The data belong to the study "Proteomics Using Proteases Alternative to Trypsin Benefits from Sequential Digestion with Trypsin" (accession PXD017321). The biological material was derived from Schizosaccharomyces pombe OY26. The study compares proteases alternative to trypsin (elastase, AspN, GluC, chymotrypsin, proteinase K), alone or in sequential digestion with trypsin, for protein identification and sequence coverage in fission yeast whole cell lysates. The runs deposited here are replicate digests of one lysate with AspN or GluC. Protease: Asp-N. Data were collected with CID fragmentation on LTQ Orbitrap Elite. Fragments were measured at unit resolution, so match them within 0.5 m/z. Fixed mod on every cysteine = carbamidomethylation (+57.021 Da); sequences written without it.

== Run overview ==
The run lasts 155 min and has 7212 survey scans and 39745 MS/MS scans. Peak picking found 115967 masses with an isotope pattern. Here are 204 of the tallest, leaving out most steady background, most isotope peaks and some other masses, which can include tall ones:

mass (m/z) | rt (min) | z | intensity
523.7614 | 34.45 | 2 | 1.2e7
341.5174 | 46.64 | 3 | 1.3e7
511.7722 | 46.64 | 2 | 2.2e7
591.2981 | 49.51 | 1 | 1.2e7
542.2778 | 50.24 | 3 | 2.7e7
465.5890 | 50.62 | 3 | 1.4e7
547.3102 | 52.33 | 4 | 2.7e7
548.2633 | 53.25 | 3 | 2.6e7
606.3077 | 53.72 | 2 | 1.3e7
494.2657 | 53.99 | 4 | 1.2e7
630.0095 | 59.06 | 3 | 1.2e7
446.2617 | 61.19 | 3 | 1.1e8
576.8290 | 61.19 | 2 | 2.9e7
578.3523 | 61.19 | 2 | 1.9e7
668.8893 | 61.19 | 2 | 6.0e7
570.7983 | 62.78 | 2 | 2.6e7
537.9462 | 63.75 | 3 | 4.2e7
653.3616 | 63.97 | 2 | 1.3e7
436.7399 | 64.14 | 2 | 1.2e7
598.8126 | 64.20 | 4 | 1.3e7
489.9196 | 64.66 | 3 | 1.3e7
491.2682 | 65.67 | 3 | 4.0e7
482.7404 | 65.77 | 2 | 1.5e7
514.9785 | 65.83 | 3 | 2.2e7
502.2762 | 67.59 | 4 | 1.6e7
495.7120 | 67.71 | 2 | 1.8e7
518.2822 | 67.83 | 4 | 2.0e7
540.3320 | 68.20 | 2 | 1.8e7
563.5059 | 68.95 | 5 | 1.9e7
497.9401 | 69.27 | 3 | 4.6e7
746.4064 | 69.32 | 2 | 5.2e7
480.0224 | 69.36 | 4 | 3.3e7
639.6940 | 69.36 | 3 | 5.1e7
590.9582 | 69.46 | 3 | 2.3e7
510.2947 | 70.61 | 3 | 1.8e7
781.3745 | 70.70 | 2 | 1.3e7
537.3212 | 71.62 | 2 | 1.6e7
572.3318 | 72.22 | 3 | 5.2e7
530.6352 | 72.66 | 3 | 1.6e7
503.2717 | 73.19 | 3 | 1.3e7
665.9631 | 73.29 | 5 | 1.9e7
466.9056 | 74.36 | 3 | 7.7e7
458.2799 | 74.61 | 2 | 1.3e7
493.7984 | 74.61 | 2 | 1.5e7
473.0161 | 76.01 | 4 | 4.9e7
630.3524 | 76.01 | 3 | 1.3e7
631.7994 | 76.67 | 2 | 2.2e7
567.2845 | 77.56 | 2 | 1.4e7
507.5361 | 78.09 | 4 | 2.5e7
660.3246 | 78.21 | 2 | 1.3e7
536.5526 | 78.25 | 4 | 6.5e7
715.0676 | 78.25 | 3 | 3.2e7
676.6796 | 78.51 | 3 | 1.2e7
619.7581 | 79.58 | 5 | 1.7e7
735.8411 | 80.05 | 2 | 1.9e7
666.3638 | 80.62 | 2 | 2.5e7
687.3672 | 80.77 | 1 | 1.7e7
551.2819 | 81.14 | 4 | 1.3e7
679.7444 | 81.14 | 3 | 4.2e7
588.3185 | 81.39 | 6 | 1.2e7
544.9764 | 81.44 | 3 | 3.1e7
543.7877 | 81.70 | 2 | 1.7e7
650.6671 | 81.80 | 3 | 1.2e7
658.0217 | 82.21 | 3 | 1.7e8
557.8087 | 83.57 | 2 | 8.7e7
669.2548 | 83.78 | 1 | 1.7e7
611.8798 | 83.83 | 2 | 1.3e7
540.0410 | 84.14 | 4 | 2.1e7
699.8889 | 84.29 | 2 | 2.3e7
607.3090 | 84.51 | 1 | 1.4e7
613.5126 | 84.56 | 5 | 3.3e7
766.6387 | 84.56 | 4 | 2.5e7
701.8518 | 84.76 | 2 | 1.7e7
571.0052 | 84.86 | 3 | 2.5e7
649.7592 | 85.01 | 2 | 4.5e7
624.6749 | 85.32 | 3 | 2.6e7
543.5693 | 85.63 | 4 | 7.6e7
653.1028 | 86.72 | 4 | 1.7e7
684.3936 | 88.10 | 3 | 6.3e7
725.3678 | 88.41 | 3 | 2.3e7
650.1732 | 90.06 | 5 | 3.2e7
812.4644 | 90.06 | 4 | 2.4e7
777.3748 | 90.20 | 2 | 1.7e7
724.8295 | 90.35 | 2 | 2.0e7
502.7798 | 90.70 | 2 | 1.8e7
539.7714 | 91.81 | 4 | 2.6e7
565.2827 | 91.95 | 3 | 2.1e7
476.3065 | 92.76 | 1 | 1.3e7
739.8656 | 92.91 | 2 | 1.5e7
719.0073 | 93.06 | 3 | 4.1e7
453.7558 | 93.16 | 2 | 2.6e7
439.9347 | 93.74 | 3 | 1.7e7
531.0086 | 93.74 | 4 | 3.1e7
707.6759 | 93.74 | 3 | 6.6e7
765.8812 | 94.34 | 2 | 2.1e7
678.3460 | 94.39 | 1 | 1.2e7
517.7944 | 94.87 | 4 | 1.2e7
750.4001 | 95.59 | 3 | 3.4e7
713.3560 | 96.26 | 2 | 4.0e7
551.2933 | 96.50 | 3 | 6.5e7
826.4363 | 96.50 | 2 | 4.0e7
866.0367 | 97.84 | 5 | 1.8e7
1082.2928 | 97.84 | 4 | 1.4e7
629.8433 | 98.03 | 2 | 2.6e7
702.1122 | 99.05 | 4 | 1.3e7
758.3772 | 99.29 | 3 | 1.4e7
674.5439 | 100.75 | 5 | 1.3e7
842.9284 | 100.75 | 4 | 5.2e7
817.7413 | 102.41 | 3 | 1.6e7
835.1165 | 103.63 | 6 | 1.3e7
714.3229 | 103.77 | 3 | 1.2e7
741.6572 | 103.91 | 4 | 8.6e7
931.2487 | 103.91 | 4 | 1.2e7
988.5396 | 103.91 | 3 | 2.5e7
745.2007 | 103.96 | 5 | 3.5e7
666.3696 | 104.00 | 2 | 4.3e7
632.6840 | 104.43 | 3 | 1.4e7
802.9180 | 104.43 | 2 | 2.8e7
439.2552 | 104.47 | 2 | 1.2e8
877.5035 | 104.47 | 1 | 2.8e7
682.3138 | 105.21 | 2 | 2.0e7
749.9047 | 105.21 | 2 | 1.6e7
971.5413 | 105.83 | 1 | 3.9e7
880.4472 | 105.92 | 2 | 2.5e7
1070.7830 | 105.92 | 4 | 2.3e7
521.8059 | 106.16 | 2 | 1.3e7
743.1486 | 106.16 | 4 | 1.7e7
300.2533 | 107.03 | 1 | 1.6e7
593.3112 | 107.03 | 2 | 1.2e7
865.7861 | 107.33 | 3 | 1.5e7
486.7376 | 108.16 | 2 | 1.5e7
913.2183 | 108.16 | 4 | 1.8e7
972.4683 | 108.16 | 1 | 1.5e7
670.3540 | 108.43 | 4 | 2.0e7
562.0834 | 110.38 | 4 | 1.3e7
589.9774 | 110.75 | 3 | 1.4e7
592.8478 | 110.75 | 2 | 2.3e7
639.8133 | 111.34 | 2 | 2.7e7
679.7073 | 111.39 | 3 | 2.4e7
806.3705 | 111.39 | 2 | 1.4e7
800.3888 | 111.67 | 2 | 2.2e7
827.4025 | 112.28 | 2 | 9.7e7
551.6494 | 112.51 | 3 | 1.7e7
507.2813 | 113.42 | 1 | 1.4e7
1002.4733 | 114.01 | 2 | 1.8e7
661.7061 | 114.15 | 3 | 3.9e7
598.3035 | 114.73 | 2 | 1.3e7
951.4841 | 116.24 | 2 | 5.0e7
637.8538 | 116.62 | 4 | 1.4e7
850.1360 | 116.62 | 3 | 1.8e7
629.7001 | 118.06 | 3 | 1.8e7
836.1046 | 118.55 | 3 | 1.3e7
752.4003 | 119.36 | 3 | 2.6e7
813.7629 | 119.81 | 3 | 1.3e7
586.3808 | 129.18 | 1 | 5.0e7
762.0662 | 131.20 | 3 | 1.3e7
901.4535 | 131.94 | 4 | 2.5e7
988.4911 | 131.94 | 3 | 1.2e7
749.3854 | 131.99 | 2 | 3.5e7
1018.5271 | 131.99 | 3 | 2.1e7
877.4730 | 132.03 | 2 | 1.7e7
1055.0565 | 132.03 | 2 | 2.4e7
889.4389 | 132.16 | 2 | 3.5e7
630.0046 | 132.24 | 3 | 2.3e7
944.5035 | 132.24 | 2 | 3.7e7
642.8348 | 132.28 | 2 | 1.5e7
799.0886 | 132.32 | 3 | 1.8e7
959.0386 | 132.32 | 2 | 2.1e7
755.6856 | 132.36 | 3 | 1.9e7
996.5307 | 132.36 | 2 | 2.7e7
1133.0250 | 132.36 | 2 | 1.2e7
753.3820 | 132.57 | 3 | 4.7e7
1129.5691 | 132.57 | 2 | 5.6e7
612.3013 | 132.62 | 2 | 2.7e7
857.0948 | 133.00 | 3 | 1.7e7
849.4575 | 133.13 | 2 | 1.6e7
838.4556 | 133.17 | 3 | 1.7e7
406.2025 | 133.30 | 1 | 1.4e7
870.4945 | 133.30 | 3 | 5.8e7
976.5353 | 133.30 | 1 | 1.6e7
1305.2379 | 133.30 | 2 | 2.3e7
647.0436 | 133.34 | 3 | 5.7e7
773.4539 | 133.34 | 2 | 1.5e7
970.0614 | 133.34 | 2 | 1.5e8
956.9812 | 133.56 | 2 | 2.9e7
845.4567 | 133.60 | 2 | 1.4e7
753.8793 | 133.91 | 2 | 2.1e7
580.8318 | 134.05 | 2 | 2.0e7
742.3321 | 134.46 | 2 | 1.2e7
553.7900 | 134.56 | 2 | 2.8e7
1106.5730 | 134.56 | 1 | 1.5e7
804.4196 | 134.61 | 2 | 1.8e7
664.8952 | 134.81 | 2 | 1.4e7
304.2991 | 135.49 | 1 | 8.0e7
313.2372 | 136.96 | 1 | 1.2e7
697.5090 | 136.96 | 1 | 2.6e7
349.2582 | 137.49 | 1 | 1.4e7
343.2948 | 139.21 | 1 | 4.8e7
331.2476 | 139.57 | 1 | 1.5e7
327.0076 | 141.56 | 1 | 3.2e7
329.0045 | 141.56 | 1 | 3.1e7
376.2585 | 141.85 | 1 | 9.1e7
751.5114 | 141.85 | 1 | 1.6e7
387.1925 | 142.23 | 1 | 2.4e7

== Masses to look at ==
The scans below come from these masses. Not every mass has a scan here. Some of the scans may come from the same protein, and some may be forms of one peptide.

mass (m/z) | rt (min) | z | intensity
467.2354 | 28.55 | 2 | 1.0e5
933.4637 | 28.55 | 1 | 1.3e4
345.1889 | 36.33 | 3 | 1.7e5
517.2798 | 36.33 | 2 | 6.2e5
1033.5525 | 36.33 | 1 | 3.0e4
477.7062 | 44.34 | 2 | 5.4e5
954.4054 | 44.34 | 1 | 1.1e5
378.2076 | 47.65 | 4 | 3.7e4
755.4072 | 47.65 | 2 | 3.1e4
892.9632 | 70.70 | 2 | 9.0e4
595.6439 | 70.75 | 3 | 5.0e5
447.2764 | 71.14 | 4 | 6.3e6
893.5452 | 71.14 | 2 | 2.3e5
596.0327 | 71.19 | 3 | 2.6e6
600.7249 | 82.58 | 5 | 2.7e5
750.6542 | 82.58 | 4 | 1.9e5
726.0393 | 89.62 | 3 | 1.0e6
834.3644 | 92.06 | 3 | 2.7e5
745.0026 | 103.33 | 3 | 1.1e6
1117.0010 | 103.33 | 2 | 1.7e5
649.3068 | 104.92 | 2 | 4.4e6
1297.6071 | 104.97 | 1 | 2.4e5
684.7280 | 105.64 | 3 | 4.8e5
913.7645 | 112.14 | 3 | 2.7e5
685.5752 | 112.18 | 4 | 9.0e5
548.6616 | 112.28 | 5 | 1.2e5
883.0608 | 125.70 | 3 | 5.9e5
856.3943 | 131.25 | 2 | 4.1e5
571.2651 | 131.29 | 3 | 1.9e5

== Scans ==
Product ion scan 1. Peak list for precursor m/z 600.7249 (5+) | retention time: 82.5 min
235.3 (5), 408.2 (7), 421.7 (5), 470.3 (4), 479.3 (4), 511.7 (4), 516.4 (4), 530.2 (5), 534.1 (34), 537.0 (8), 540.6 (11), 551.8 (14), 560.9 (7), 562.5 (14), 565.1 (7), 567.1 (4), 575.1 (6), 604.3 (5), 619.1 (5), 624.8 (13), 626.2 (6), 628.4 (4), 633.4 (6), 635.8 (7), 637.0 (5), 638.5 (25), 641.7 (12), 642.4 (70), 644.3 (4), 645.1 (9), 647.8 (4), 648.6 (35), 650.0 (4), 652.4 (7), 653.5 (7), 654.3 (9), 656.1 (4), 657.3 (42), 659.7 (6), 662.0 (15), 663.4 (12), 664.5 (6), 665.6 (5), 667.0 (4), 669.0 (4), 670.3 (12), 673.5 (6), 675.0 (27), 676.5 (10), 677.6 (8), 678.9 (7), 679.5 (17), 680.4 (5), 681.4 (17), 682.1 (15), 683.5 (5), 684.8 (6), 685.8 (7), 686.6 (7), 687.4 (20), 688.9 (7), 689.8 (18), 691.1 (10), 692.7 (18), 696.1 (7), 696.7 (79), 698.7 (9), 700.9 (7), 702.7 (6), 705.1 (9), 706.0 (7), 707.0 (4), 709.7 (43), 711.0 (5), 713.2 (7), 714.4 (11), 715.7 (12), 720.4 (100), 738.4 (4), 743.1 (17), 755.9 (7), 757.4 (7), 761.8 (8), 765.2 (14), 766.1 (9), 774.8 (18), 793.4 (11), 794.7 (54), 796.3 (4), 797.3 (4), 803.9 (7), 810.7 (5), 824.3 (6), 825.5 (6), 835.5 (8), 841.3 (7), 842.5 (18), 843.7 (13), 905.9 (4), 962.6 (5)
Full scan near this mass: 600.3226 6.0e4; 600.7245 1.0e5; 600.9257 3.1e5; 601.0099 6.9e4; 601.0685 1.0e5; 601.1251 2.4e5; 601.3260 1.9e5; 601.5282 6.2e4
Explained peaks: 470.3 (b4), 479.3 (y4), 642.4 (b16^3), 679.5 (y6), 680.4 (y6 M+1), 696.7 (b17^3), 720.4 (b18^3), 842.5 (y7)
Potential peptides:
- DKILKERIEARNTLENYAYSLKGQF (0.99)

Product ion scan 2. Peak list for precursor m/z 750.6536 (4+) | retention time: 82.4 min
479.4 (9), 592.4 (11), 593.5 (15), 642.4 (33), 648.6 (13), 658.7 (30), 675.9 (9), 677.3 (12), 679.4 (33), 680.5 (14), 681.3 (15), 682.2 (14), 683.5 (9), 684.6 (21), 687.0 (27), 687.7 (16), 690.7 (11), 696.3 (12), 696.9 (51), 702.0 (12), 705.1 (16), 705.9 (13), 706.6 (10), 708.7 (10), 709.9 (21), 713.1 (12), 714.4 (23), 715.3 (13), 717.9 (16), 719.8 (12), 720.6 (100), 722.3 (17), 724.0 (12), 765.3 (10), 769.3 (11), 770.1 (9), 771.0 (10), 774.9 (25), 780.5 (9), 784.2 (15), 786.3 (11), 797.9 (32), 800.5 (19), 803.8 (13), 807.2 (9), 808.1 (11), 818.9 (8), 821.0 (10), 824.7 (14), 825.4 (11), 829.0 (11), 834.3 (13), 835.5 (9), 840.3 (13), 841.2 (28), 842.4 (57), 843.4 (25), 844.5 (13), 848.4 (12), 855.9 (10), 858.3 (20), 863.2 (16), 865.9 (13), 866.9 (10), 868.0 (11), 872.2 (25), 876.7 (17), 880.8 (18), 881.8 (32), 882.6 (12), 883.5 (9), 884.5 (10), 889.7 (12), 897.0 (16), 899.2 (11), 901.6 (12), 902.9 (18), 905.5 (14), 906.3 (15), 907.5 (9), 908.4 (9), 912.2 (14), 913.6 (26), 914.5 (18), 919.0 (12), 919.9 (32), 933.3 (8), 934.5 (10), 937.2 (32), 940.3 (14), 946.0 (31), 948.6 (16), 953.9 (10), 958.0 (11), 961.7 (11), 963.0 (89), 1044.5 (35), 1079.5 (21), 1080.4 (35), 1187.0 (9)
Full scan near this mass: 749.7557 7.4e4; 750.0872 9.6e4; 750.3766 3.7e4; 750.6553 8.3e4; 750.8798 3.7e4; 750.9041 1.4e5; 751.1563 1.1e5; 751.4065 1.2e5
The same neutral mass as scan 1, at another charge and at about the same time. Recurring here: that scan's b16^3, y4, y6 and y7.
Explained peaks: 479.4 (y4), 592.4 (y5), 642.4 (b16^3), 679.4 (y6), 680.5 (y6 M+1), 824.7 (y14^2), 842.4 (y7), 843.4 (y7 M+1), 881.8 (y22^3), 913.6 (y8), 914.5 (y8 M+1), 919.9 (y23^3), 963.0 (b16^2), 1044.5 (b17^2)
Potential peptides:
- DKILKERIEARNTLENYAYSLKGQF (0.99)

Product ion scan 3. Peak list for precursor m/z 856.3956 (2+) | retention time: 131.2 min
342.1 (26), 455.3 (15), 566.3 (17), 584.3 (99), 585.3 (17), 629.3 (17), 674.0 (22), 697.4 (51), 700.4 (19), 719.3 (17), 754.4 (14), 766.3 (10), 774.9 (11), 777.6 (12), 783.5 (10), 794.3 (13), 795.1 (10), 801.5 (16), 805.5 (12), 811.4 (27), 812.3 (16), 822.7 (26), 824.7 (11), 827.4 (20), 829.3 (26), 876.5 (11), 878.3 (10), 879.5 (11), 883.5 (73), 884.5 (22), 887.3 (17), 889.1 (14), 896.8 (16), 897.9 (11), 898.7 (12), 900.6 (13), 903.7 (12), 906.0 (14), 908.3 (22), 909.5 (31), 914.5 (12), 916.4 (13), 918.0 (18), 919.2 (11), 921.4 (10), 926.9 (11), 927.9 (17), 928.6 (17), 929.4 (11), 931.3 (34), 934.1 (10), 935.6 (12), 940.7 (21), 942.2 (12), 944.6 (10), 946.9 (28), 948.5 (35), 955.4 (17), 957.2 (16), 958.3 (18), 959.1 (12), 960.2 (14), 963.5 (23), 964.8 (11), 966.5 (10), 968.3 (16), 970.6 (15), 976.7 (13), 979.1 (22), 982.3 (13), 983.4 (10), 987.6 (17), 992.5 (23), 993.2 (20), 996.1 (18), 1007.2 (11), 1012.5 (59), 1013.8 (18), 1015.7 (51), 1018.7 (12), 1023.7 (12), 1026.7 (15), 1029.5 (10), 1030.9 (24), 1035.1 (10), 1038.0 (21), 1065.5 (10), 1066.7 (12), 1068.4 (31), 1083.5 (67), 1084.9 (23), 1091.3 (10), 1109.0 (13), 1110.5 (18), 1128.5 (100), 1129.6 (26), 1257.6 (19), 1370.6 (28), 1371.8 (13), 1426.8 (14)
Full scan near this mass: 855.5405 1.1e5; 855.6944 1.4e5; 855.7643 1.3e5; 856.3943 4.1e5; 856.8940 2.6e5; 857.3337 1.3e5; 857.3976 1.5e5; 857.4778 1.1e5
Explained peaks: 342.1 (y3), 455.3 (y4), 566.3 (y5-H2O), 584.3 (y5), 585.3 (y5 M+1), 629.3 (b6), 697.4 (y6), 700.4 (b7), 811.4 (b8-H2O), 812.3 (b8-H2O M+1), 829.3 (b8), 883.5 (y7), 884.5 (y7 M+1), 1012.5 (y8), 1065.5 (y9-H2O), 1083.5 (y9), 1110.5 (b10-H2O), 1128.5 (b10), 1129.6 (b10 M+1), 1257.6 (b11), 1370.6 (b12), 1371.8 (b12 M+1), 1426.8 (y12)
Potential peptides:
- DAVEDVAEWLEIHGE (0.99)

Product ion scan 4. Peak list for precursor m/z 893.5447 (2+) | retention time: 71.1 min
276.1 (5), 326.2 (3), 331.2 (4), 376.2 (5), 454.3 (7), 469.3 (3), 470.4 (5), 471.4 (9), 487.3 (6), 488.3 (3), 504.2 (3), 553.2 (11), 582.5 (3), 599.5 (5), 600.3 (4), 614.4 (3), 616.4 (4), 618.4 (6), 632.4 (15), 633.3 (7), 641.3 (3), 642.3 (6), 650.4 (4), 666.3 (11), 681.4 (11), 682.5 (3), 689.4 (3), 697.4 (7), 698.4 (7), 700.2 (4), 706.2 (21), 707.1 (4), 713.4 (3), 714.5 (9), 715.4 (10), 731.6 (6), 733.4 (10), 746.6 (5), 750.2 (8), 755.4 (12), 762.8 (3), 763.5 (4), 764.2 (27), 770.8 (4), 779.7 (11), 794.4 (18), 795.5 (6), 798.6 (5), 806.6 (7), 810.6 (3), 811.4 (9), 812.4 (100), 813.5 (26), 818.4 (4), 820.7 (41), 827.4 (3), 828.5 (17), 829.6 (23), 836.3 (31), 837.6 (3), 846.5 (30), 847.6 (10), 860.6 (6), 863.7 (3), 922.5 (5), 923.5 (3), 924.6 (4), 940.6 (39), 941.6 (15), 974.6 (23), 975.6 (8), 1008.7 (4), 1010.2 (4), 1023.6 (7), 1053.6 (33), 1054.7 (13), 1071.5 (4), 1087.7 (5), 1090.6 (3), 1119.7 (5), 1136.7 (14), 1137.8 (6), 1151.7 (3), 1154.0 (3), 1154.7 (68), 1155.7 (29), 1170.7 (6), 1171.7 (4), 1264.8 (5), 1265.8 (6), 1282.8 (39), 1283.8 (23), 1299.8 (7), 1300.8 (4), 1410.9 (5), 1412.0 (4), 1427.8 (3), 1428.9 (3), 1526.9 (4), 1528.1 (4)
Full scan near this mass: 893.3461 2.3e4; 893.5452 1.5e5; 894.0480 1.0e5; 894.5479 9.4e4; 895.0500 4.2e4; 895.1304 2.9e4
Explained peaks: 376.2 (b3), 469.3 (y4-H2O), 470.4 (y4-NH3), 504.2 (b4), 614.4 (b5-H2O), 616.4 (y5), 632.4 (b5), 633.3 (b5 M+1), 698.4 (y6-NH3), 706.2 (y12^2), 714.5 (b12^2), 715.4 (y6 or b6-H2O), 733.4 (b6), 764.2 (b13^2), 779.7 (y13^2), 794.4 (y7-H2O), 812.4 (y7), 813.5 (y7 M+1), 820.7 (b14^2), 828.5 (b7-H2O), 836.3 (y14^2), 846.5 (b7), 847.6 (b7 M+1), 922.5 (y8-H2O), 940.6 (y8), 941.6 (y8 M+1), 974.6 (b8), 975.6 (b8 M+1), 1053.6 (y9), 1136.7 (y10-H2O), 1154.7 (y10), 1155.7 (y10 M+1), 1170.7 (b10), 1171.7 (b10 M+1), 1264.8 (y11-H2O), 1265.8 (y11-NH3), 1282.8 (y11), 1283.8 (y11 M+1), 1299.8 (b11), 1300.8 (b11 M+1), 1427.8 (b12), 1428.9 (b12 M+1), 1526.9 (b13), 1528.1 (b13 M+1)
Potential peptides:
- DLFKKTLKPVEQVLK (0.99)

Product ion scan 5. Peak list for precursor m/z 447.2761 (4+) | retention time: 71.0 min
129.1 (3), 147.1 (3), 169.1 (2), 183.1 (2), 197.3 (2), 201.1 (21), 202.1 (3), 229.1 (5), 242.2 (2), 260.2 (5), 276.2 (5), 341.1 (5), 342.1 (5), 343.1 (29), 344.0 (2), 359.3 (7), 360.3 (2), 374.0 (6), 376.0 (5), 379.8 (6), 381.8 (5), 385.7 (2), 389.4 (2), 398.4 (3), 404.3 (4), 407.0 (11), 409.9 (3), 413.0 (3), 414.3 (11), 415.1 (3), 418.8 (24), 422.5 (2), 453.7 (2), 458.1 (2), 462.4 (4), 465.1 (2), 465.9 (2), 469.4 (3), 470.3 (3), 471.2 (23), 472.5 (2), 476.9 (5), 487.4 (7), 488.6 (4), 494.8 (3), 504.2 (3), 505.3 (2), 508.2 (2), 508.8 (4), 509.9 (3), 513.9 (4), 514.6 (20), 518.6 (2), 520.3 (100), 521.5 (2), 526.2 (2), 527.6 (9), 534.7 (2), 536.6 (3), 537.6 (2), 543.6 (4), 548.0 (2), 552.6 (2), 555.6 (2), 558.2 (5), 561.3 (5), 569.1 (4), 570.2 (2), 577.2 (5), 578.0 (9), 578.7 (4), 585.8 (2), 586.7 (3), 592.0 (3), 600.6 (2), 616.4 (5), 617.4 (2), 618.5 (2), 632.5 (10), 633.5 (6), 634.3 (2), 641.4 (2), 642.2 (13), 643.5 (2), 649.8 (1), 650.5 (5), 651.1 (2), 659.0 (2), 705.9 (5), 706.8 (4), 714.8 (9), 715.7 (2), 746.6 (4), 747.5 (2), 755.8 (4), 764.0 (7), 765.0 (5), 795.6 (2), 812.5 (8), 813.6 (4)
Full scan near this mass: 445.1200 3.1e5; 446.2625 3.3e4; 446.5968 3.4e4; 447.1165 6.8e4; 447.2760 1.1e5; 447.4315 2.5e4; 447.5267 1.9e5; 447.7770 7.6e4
The same neutral mass as scan 4, in a different charge state and at about the same time. Shared peaks include that scan's b5, b12^2, y5 and y7.
Explained peaks: 147.1 (y1), 201.1 (a2), 229.1 (b2), 260.2 (y2), 359.3 (y3), 360.3 (y3 M+1), 407.0 (y7^2), 471.2 (y8^2 or y12^3), 487.4 (y4), 520.3 (y13^3), 527.6 (y9^2 or b9-H2O^2), 578.0 (y10^2), 616.4 (y5), 617.4 (y5 M+1), 632.5 (b5), 633.5 (b5 M+1), 642.2 (y11^2), 714.8 (b12^2), 812.5 (y7), 813.6 (y7 M+1)
Potential peptides:
- DLFKKTLKPVEQVLK (0.99)

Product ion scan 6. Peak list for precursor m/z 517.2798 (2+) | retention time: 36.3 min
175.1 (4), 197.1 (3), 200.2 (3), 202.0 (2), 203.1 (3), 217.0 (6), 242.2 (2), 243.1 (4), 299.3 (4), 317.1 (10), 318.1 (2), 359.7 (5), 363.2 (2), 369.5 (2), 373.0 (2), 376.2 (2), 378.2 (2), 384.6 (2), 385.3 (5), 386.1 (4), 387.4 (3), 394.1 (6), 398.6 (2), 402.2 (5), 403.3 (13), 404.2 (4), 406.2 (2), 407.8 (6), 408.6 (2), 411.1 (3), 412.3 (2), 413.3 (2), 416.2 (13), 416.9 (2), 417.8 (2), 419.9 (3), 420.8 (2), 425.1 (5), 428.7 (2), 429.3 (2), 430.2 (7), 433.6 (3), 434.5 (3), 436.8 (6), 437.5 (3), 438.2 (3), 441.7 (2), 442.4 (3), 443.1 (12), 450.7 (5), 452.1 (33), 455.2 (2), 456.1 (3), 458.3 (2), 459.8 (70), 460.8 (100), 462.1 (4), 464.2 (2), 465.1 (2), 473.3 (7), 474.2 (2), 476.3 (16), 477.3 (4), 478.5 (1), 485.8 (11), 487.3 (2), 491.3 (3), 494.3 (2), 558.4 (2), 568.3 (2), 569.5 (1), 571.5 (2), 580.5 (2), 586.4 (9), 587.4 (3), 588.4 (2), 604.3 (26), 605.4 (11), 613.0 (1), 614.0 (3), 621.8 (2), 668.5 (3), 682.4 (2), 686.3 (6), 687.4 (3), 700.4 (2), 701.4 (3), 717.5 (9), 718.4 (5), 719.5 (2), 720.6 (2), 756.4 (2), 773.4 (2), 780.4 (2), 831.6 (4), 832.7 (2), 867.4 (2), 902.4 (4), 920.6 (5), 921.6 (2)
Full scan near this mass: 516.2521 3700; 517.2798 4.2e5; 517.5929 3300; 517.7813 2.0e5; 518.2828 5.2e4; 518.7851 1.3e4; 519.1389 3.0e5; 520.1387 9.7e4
Explained peaks: 175.1 (a2), 203.1 (b2), 243.1 (y2-H2O), 317.1 (b3), 416.2 (y7^2), 430.2 (b4), 452.1 (b8^2), 458.3 (y4-H2O), 459.8 (y8^2), 476.3 (y4), 477.3 (y4 M+1), 558.4 (b5), 586.4 (y5-H2O), 604.3 (y5), 605.4 (y5 M+1), 686.3 (b6), 687.4 (b6 M+1), 717.5 (y6), 718.4 (y6 M+1), 773.4 (b7), 902.4 (b8)
Potential peptides:
- DSNLKKSEI (0.99)

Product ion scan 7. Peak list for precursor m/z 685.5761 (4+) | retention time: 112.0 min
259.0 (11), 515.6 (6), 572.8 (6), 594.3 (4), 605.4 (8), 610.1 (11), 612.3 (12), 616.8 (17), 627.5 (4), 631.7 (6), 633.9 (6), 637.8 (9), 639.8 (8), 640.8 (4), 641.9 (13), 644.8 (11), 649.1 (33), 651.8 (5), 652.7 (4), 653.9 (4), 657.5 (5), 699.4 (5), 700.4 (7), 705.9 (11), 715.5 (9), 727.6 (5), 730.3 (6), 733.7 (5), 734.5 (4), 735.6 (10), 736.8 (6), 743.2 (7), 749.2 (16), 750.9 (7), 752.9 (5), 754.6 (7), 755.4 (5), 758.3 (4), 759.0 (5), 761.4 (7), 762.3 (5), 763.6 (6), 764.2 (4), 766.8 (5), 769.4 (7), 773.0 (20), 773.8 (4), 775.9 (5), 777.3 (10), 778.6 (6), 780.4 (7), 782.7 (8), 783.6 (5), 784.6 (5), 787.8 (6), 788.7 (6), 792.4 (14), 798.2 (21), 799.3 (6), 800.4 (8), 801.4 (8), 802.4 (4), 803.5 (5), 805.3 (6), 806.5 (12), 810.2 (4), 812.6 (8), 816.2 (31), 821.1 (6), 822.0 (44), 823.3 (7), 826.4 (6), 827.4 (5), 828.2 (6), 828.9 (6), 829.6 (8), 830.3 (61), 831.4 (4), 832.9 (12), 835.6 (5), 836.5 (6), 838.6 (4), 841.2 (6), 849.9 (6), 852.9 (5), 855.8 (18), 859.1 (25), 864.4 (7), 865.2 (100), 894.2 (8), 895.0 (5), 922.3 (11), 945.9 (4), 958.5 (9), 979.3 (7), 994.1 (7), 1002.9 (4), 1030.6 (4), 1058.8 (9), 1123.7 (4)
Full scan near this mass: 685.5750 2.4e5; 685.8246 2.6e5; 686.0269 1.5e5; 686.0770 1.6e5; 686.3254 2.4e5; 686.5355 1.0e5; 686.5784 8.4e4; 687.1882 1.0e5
Explained peaks: 259.0 (y2-H2O), 657.5 (b6), 749.2 (b19^3), 798.2 (b20^3), 822.0 (b21^3), 830.3 (b14^2), 832.9 (y21^3), 855.8 (y14^2), 865.2 (b22^3), 958.5 (b16^2), 1030.6 (b9), 1058.8 (b18^2)
Potential peptides:
- DKGRLSEEDIERMVKEAEEFAEE (0.99)

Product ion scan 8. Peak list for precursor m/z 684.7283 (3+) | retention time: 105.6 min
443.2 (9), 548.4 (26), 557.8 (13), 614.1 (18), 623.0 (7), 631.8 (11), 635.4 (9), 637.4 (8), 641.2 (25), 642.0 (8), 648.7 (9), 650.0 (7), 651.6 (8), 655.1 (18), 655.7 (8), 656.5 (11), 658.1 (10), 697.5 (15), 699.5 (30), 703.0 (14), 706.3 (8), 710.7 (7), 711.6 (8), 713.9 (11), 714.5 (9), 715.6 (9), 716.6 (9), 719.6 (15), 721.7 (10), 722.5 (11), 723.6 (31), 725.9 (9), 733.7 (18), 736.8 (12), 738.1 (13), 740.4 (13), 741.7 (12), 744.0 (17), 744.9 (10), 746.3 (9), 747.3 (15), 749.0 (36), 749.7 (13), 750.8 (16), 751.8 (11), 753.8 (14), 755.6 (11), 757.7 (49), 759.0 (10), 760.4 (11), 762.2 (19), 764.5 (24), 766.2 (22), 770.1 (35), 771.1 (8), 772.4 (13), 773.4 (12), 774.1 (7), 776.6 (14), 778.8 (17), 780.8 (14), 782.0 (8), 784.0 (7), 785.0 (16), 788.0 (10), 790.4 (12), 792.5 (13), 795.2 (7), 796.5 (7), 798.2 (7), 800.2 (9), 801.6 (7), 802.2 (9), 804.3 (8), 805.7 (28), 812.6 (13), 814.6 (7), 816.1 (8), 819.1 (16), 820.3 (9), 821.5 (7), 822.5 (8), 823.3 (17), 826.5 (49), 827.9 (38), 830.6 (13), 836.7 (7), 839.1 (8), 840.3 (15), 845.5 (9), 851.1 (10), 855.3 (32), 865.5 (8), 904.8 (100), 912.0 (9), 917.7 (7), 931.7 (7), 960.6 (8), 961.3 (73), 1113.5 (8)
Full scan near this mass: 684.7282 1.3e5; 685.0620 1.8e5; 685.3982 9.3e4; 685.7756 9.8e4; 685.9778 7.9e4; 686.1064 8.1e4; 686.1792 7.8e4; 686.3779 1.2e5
Explained peaks: 443.2 (b4), 548.4 (y9^2 or b11-H2O^2), 614.1 (b12^2), 699.5 (y13^2), 749.0 (y14^2), 805.7 (y15^2), 826.5 (y7), 855.3 (y16^2), 904.8 (b17^2), 961.3 (b18^2), 1113.5 (b11)
Potential peptides:
- DDIVLVGGSTRIPKVQELL (0.99)

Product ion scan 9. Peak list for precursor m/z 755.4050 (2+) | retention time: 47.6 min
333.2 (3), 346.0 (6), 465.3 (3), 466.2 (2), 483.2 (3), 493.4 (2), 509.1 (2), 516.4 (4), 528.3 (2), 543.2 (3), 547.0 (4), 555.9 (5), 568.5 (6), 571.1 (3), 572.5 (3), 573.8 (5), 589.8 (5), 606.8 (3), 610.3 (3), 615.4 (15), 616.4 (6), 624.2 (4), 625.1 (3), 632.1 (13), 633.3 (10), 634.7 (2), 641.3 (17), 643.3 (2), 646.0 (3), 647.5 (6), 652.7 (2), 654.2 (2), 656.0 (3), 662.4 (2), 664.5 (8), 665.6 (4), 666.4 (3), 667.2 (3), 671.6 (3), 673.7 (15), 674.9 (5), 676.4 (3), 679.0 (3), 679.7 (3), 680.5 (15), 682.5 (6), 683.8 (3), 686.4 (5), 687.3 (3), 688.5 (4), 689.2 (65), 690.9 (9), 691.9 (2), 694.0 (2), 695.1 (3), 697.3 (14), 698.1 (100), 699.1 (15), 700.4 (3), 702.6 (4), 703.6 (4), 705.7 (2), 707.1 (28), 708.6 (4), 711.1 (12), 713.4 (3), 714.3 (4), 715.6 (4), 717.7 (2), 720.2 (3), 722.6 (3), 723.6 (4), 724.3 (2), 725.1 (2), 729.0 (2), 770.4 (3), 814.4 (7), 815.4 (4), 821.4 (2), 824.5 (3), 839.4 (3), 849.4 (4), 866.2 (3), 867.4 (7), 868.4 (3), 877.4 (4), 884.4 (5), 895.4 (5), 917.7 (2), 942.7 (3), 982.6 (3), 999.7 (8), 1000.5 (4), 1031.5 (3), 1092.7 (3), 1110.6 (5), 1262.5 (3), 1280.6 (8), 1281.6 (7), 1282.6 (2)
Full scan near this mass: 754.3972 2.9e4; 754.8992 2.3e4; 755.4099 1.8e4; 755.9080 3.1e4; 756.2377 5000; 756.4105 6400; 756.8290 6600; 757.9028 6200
Explained peaks: 346.0 (b3-H2O), 483.2 (a4), 528.3 (y5), 615.4 (y6), 616.4 (y6 M+1), 632.1 (b12-H2O^2), 641.3 (b12^2), 686.4 (y7), 687.3 (y7 M+1), 689.2 (b13-H2O^2), 690.9 (y13^2), 698.1 (b13^2), 814.4 (y8), 815.4 (y8 M+1), 824.5 (b7), 877.4 (b8-H2O), 895.4 (b8), 999.7 (y10), 1000.5 (y10 M+1), 1092.7 (b10-H2O), 1110.6 (b10), 1280.6 (b12), 1281.6 (b12 M+1)
Potential peptides:
- ESFFGKKASKGINP (0.99)

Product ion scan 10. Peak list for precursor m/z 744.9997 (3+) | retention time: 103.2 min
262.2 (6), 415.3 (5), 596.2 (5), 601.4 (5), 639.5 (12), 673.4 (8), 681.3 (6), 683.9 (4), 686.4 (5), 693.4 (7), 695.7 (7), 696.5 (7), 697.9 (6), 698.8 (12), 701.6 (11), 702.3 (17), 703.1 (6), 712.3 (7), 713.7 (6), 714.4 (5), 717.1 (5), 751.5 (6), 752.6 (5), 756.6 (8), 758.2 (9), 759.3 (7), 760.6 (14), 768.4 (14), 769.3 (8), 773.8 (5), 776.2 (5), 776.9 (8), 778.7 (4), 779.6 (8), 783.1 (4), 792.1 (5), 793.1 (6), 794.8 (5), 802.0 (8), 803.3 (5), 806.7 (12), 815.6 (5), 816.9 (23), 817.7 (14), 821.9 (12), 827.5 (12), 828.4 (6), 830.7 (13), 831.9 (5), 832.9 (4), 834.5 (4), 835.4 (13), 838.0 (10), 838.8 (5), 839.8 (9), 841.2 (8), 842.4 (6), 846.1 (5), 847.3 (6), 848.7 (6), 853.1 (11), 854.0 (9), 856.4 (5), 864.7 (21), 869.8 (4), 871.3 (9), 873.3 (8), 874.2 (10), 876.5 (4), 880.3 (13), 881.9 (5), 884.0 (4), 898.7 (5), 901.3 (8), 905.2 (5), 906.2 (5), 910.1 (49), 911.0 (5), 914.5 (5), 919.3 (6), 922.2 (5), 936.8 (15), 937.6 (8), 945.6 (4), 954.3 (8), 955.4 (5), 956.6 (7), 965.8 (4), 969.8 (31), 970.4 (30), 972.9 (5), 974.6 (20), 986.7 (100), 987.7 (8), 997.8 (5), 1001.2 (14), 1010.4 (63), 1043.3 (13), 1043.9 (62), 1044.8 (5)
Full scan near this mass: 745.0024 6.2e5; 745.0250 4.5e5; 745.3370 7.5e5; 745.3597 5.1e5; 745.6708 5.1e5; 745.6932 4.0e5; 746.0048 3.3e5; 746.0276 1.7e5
Explained peaks: 415.3 (b4), 639.5 (y11^2), 681.3 (y5), 714.4 (b6), 760.6 (y13^2), 768.4 (y6), 769.3 (y6 M+1), 816.9 (y14^2), 841.2 (b15^2), 910.1 (y15^2), 954.3 (y8), 955.4 (y8 M+1), 956.6 (b8), 969.8 (b17^2), 974.6 (y16^2), 1001.2 (y17-H2O^2), 1010.4 (y17^2), 1043.9 (b18^2)
Potential peptides:
- DVAEWLEIHGEDASKEEFE (0.99)

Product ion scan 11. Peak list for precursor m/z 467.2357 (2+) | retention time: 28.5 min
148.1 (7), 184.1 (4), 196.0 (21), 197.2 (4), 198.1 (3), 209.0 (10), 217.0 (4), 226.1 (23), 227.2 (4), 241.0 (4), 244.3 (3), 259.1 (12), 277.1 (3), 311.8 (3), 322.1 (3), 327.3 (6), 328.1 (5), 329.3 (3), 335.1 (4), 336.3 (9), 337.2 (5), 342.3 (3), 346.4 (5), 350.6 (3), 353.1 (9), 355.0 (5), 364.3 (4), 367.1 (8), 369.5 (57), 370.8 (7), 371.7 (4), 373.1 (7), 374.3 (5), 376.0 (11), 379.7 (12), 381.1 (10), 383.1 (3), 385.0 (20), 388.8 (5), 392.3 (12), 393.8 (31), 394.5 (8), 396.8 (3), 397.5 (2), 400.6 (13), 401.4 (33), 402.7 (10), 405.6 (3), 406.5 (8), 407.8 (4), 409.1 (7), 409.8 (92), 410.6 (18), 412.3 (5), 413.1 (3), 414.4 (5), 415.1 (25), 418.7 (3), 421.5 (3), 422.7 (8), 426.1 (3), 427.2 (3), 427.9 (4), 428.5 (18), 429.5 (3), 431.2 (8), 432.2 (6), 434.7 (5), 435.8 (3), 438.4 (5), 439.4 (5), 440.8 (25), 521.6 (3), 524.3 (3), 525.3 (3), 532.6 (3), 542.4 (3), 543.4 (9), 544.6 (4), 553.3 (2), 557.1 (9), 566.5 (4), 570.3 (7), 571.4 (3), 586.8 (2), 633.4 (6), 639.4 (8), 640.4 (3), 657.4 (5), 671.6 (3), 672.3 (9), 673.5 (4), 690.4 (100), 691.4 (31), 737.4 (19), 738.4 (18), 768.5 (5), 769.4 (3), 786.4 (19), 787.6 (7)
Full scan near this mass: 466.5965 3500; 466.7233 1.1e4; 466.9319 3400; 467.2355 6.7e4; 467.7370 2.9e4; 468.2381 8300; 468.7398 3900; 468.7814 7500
Explained peaks: 148.1 (y1), 226.1 (b2-H2O), 244.3 (b2), 259.1 (y2-H2O), 277.1 (y2), 393.8 (b7^2), 409.8 (y7^2), 553.3 (b5-NH3), 570.3 (b5), 571.4 (b5 M+1), 639.4 (b6-H2O), 657.4 (b6), 672.3 (y6-H2O), 690.4 (y6), 691.4 (y6 M+1), 768.5 (b7-H2O), 786.4 (b7), 787.6 (b7 M+1)
Potential peptides:
- DKGRLSEE (0.95)

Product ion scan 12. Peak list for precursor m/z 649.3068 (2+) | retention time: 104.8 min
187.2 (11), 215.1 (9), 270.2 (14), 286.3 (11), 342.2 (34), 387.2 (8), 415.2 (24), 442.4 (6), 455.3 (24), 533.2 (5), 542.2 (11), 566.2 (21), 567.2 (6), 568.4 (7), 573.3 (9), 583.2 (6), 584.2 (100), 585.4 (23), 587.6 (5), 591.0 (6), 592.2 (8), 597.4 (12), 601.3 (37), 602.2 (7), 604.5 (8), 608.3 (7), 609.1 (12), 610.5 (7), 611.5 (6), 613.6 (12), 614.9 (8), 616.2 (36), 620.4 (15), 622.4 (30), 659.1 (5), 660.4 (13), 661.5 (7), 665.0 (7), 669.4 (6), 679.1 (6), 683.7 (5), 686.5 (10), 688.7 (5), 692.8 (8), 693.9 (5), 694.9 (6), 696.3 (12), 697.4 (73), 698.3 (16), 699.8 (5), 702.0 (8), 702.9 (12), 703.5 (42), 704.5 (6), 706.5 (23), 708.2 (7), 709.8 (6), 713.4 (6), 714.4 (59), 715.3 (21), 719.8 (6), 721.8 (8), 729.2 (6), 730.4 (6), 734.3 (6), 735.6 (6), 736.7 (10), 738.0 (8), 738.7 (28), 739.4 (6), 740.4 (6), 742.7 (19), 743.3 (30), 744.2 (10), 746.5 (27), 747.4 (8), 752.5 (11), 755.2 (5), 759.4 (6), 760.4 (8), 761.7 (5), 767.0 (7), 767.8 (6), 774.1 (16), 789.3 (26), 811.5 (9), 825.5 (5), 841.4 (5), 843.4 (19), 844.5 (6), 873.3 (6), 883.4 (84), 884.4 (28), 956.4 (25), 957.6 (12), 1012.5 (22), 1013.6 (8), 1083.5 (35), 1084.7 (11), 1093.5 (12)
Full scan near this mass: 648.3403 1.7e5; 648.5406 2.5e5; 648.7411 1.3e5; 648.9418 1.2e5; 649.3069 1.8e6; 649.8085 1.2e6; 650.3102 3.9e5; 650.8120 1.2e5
Relative to scan 3, this peptide measures about 414.18 Da lighter. The peaks in common include scan 3's y3, y4, y5, y6, y7, y8 and y9. Moved by the same mass: that scan's b6 to 215.1 (b2 here), b8 to 415.2 (b4 here), b10 to 714.4 (b6 here), b11 to 843.4 (b7 here), b12 to 956.4 (b8 here).
Explained peaks: 215.1 (b2), 342.2 (y3), 387.2 (a4), 415.2 (b4), 455.3 (y4), 542.2 (y9^2), 566.2 (y5-H2O), 567.2 (y5-H2O M+1), 583.2 (b5-H2O), 584.2 (y5), 585.4 (y5 M+1), 601.3 (b5), 602.2 (b5 M+1), 696.3 (b6-H2O), 697.4 (y6), 698.3 (y6 M+1), 714.4 (b6), 715.3 (b6 M+1), 843.4 (b7), 844.5 (b7 M+1), 883.4 (y7), 884.4 (y7 M+1), 956.4 (b8), 1012.5 (y8), 1013.6 (y8 M+1), 1083.5 (y9), 1084.7 (y9 M+1), 1093.5 (b9)
Potential peptides:
- DVAEWLEIHGE (0.99)

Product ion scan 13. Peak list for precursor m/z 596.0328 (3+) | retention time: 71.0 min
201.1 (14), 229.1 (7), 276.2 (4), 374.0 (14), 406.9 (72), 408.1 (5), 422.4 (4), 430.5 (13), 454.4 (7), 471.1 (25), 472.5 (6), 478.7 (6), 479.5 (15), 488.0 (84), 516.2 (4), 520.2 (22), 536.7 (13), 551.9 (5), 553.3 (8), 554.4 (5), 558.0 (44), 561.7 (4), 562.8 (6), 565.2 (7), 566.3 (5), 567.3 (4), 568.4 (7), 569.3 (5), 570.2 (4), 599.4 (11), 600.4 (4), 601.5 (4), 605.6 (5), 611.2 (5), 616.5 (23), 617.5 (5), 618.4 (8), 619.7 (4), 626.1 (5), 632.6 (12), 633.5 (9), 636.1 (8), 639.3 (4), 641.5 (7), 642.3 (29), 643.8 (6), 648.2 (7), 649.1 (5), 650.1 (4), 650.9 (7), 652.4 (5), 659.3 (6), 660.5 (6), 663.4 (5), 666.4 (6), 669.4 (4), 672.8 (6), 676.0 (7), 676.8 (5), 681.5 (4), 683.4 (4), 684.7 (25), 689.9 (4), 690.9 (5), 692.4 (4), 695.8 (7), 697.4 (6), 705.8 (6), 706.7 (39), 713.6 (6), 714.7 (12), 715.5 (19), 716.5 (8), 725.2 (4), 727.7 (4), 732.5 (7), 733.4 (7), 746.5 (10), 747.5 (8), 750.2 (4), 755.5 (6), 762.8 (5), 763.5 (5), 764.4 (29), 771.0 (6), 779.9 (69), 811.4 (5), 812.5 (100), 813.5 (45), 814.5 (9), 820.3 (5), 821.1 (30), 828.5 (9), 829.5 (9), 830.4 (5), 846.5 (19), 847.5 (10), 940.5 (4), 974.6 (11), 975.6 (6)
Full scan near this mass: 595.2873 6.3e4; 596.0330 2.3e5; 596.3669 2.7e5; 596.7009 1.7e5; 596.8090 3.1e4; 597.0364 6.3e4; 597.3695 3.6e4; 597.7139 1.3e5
Same neutral mass as scan 5, in a different charge state and at about the same time. Recurring here: that scan's b2, b12^2, y5, y7, y7^2 and y13^3.
Explained peaks: 201.1 (a2), 229.1 (b2), 406.9 (y7^2), 471.1 (y8^2 or y12^3), 488.0 (b8^2), 520.2 (y13^3), 536.7 (b9^2), 558.0 (y14^3), 599.4 (y5-NH3), 600.4 (y5-NH3 M+1), 616.5 (y5), 617.5 (y5 M+1), 714.7 (b12^2), 715.5 (y6), 716.5 (y6 M+1), 733.4 (b6), 764.4 (b13^2), 779.9 (y13^2), 812.5 (y7), 813.5 (y7 M+1), 828.5 (b7-H2O), 846.5 (b7), 847.5 (b7 M+1), 974.6 (b8), 975.6 (b8 M+1)
Potential peptides:
- DLFKKTLKPVEQVLK (0.99)

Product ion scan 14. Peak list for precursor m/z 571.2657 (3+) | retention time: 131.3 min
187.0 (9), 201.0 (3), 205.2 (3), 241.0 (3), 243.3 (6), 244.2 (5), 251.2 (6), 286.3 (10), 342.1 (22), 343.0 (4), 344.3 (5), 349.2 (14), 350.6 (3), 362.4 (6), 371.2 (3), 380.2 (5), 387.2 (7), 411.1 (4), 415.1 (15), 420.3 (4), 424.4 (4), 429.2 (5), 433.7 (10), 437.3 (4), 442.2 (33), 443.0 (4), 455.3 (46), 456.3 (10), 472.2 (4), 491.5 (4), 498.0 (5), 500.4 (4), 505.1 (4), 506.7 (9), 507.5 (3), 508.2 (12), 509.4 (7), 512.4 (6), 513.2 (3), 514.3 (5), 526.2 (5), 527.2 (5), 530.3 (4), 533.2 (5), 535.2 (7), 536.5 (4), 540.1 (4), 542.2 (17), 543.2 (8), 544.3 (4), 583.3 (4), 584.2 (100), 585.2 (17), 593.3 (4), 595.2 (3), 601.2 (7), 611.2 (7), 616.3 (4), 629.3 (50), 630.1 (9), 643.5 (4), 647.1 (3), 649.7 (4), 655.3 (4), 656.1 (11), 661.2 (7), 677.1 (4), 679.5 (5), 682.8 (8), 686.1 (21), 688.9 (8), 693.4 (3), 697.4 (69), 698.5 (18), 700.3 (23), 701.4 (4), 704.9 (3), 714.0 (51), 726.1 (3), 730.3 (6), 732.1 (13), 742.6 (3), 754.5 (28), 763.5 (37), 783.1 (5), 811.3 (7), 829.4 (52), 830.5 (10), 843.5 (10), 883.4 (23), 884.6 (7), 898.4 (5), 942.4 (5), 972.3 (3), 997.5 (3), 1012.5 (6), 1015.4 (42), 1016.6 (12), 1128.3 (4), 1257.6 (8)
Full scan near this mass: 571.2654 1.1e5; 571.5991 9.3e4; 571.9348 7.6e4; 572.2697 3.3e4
Same neutral mass as scan 3, at another charge and at about the same time. The peaks in common include scan 3's b8, b11, y3, y4, y5, y6, y7 and y8.
Explained peaks: 187.0 (b2), 205.2 (y2), 342.1 (y3), 349.2 (y6^2), 415.1 (b4 or b8^2), 442.2 (y7^2), 455.3 (y4), 456.3 (y4 M+1), 506.7 (y8^2), 508.2 (b9^2), 530.3 (b5), 542.2 (y9^2), 584.2 (y5), 585.2 (y5 M+1), 611.2 (b6-H2O), 629.3 (b6 or b11^2), 686.1 (b12^2), 697.4 (y6), 698.5 (y6 M+1), 700.3 (b7), 701.4 (b7 M+1), 714.0 (y12^2), 754.5 (b13^2 or y13-H2O^2), 763.5 (y13^2), 811.3 (b8-H2O), 829.4 (b8), 830.5 (b8 M+1), 883.4 (y7), 884.6 (y7 M+1), 997.5 (b9-H2O), 1012.5 (y8), 1015.4 (b9), 1016.6 (b9 M+1), 1257.6 (b11)
Potential peptides:
- DAVEDVAEWLEIHGE (0.99)

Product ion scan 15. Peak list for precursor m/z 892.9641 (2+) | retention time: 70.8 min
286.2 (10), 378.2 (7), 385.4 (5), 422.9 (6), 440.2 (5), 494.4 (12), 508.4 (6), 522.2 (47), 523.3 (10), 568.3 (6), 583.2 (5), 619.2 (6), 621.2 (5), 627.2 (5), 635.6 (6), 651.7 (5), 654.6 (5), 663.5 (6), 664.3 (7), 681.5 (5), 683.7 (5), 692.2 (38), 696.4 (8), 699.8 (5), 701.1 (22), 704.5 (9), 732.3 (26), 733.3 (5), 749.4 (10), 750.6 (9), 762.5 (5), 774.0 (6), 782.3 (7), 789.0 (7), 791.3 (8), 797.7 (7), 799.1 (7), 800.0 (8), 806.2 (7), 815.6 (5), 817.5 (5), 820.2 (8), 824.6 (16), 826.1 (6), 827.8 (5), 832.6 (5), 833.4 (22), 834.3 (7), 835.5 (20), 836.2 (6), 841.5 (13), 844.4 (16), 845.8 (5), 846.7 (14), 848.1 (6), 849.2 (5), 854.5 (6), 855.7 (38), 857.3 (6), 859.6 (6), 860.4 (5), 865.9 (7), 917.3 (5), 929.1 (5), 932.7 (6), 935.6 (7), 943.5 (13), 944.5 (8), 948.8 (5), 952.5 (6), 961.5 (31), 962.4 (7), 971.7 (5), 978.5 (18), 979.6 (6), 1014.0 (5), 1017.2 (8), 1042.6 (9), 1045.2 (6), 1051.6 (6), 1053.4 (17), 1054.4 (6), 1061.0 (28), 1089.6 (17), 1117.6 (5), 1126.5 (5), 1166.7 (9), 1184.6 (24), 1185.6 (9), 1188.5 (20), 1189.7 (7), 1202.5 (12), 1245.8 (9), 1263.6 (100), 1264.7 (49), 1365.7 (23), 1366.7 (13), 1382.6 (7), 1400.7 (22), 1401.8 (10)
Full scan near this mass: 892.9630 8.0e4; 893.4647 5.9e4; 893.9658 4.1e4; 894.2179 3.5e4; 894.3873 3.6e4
Explained peaks: 286.2 (b3), 522.2 (b5), 523.3 (b5 M+1), 583.2 (y6), 619.2 (b6), 696.4 (y7), 701.1 (y13^2), 704.5 (a7), 732.3 (b7), 733.3 (b7 M+1), 800.0 (y15^2), 833.4 (b8), 834.3 (b8 M+1), 835.5 (y16^2), 855.7 (b16^2), 943.5 (b9-H2O), 952.5 (y9), 961.5 (b9), 962.4 (b9 M+1), 1053.4 (y10), 1054.4 (y10 M+1), 1089.6 (b10), 1166.7 (y11), 1184.6 (b11-H2O), 1202.5 (b11), 1263.6 (y12), 1264.7 (y12 M+1), 1365.7 (b12), 1366.7 (b12 M+1), 1382.6 (y13-H2O), 1400.7 (y13), 1401.8 (y13 M+1)
Potential peptides:
- DAVVHPITQKLYSEGAG (0.99)

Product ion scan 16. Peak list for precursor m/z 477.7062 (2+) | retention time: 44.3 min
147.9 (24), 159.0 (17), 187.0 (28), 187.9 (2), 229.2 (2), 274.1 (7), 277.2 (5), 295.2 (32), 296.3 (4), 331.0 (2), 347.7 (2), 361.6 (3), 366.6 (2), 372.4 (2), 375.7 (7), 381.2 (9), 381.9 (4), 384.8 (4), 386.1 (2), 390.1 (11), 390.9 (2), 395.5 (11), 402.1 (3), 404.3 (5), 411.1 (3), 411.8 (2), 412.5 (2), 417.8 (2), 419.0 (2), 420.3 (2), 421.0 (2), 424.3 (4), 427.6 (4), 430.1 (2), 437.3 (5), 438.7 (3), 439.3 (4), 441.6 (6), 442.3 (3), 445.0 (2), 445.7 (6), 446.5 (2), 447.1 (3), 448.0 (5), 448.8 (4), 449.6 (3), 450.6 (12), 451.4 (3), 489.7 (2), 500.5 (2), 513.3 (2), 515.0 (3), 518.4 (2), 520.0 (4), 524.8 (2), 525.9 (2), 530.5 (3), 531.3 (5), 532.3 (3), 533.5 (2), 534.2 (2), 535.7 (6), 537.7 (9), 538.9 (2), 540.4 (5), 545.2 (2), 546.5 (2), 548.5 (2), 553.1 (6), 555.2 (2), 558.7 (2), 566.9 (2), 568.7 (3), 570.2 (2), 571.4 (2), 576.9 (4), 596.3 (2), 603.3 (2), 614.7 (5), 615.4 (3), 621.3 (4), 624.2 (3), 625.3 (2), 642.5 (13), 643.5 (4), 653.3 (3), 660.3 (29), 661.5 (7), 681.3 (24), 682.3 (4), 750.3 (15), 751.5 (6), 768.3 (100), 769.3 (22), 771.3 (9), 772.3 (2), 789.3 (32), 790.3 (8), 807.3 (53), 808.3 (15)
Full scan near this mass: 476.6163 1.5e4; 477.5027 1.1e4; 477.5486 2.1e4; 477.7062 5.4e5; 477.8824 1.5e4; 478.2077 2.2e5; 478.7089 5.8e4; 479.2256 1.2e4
Explained peaks: 147.9 (y1), 159.0 (a2), 187.0 (b2), 274.1 (b3), 295.2 (y2), 402.1 (b4), 424.3 (y3), 513.3 (b5-H2O), 531.3 (b5), 553.1 (y4), 660.3 (b6), 661.5 (b6 M+1), 681.3 (y5), 682.3 (y5 M+1), 750.3 (y6-H2O), 751.5 (y6-H2O M+1), 768.3 (y6), 769.3 (y6 M+1), 789.3 (b7-H2O), 807.3 (b7), 808.3 (b7 M+1)
Potential peptides:
- DASKEEFE (0.99)

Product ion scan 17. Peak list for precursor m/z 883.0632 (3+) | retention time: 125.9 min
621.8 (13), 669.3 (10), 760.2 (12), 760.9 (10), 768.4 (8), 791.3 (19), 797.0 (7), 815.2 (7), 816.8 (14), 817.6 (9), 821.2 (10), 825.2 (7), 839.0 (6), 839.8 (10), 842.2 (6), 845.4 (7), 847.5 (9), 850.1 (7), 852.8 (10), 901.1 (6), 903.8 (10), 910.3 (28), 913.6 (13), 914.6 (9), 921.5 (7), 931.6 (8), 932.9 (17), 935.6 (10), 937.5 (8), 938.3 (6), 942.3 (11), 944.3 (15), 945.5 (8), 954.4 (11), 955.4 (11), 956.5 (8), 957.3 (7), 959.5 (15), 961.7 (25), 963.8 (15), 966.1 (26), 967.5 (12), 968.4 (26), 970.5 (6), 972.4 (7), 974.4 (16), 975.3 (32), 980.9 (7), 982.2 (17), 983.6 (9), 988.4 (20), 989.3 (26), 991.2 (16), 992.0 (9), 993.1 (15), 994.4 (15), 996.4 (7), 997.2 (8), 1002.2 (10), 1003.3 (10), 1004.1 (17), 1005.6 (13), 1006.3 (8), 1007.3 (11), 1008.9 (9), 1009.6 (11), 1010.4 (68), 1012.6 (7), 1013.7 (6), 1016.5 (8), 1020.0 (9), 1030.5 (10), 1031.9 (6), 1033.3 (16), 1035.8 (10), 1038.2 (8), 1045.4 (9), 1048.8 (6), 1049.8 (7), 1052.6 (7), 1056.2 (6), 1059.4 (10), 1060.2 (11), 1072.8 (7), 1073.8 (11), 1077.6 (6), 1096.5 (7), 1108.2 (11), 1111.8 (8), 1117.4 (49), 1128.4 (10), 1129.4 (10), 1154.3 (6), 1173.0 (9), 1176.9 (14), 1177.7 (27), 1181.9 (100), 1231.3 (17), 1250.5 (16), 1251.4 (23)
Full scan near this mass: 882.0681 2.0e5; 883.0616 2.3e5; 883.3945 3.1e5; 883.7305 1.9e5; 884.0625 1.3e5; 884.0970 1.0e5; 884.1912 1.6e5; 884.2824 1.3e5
Compared with scan 10, this peptide measures about 414.19 Da heavier. Shared peaks include scan 10's y6, y8, y14^2, y16^2 and y17^2. Moved by the same mass, divided by the ion's charge: scan 10's b6 to 1128.4 (b10 here), y15^2 to 1117.4 (y19^2 here).
Explained peaks: 768.4 (y6), 816.8 (y14^2), 847.5 (b15^2), 954.4 (y8), 974.4 (y16^2), 975.3 (b18-H2O^2), 1010.4 (y17^2), 1117.4 (y19^2), 1128.4 (b10), 1181.9 (y20^2), 1231.3 (y21^2)
Potential peptides:
- DAVEDVAEWLEIHGEDASKEEFE (0.99)

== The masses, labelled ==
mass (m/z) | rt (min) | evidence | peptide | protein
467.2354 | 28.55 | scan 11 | DKGRLSEE | bip1
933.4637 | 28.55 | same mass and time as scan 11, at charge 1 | DKGRLSEE | bip1
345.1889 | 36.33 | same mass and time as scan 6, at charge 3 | DSNLKKSEI | bip1
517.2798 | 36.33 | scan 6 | DSNLKKSEI | bip1
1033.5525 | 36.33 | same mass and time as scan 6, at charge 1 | DSNLKKSEI | bip1
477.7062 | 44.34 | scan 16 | DASKEEFE | bip1
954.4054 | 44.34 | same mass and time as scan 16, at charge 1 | DASKEEFE | bip1
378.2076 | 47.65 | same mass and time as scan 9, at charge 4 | ESFFGKKASKGINP | bip1
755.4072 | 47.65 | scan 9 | ESFFGKKASKGINP | bip1
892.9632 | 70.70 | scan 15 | DAVVHPITQKLYSEGAG | bip1
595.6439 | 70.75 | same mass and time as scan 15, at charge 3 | DAVVHPITQKLYSEGAG | bip1
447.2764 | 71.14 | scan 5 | DLFKKTLKPVEQVLK | bip1
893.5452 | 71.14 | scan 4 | DLFKKTLKPVEQVLK | bip1
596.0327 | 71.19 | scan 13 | DLFKKTLKPVEQVLK | bip1
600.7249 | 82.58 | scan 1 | DKILKERIEARNTLENYAYSLKGQF | bip1
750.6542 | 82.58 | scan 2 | DKILKERIEARNTLENYAYSLKGQF | bip1
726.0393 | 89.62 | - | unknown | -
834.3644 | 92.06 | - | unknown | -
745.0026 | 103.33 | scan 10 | DVAEWLEIHGEDASKEEFE | bip1
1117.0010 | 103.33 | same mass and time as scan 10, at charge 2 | DVAEWLEIHGEDASKEEFE | bip1
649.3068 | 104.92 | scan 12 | DVAEWLEIHGE | bip1
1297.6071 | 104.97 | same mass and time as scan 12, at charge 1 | DVAEWLEIHGE | bip1
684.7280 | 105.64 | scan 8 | DDIVLVGGSTRIPKVQELL | bip1
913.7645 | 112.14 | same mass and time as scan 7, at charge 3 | DKGRLSEEDIERMVKEAEEFAEE | bip1
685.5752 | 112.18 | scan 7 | DKGRLSEEDIERMVKEAEEFAEE | bip1
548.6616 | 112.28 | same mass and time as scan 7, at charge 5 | DKGRLSEEDIERMVKEAEEFAEE | bip1
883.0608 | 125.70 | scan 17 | DAVEDVAEWLEIHGEDASKEEFE | bip1
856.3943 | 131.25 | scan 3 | DAVEDVAEWLEIHGE | bip1
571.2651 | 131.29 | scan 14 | DAVEDVAEWLEIHGE | bip1

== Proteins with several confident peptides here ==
- Scans 1, 2, 3, 4, 5, 6, 7, 8, 9, 10, 11, 12, 13, 14, 15, 16 and 17: 13 peptides of Endoplasmic reticulum chaperone BiP (bip1, P36604). These scans cover residues 338-394, 534-581, 601-623 and 630-646 of its 663 residues.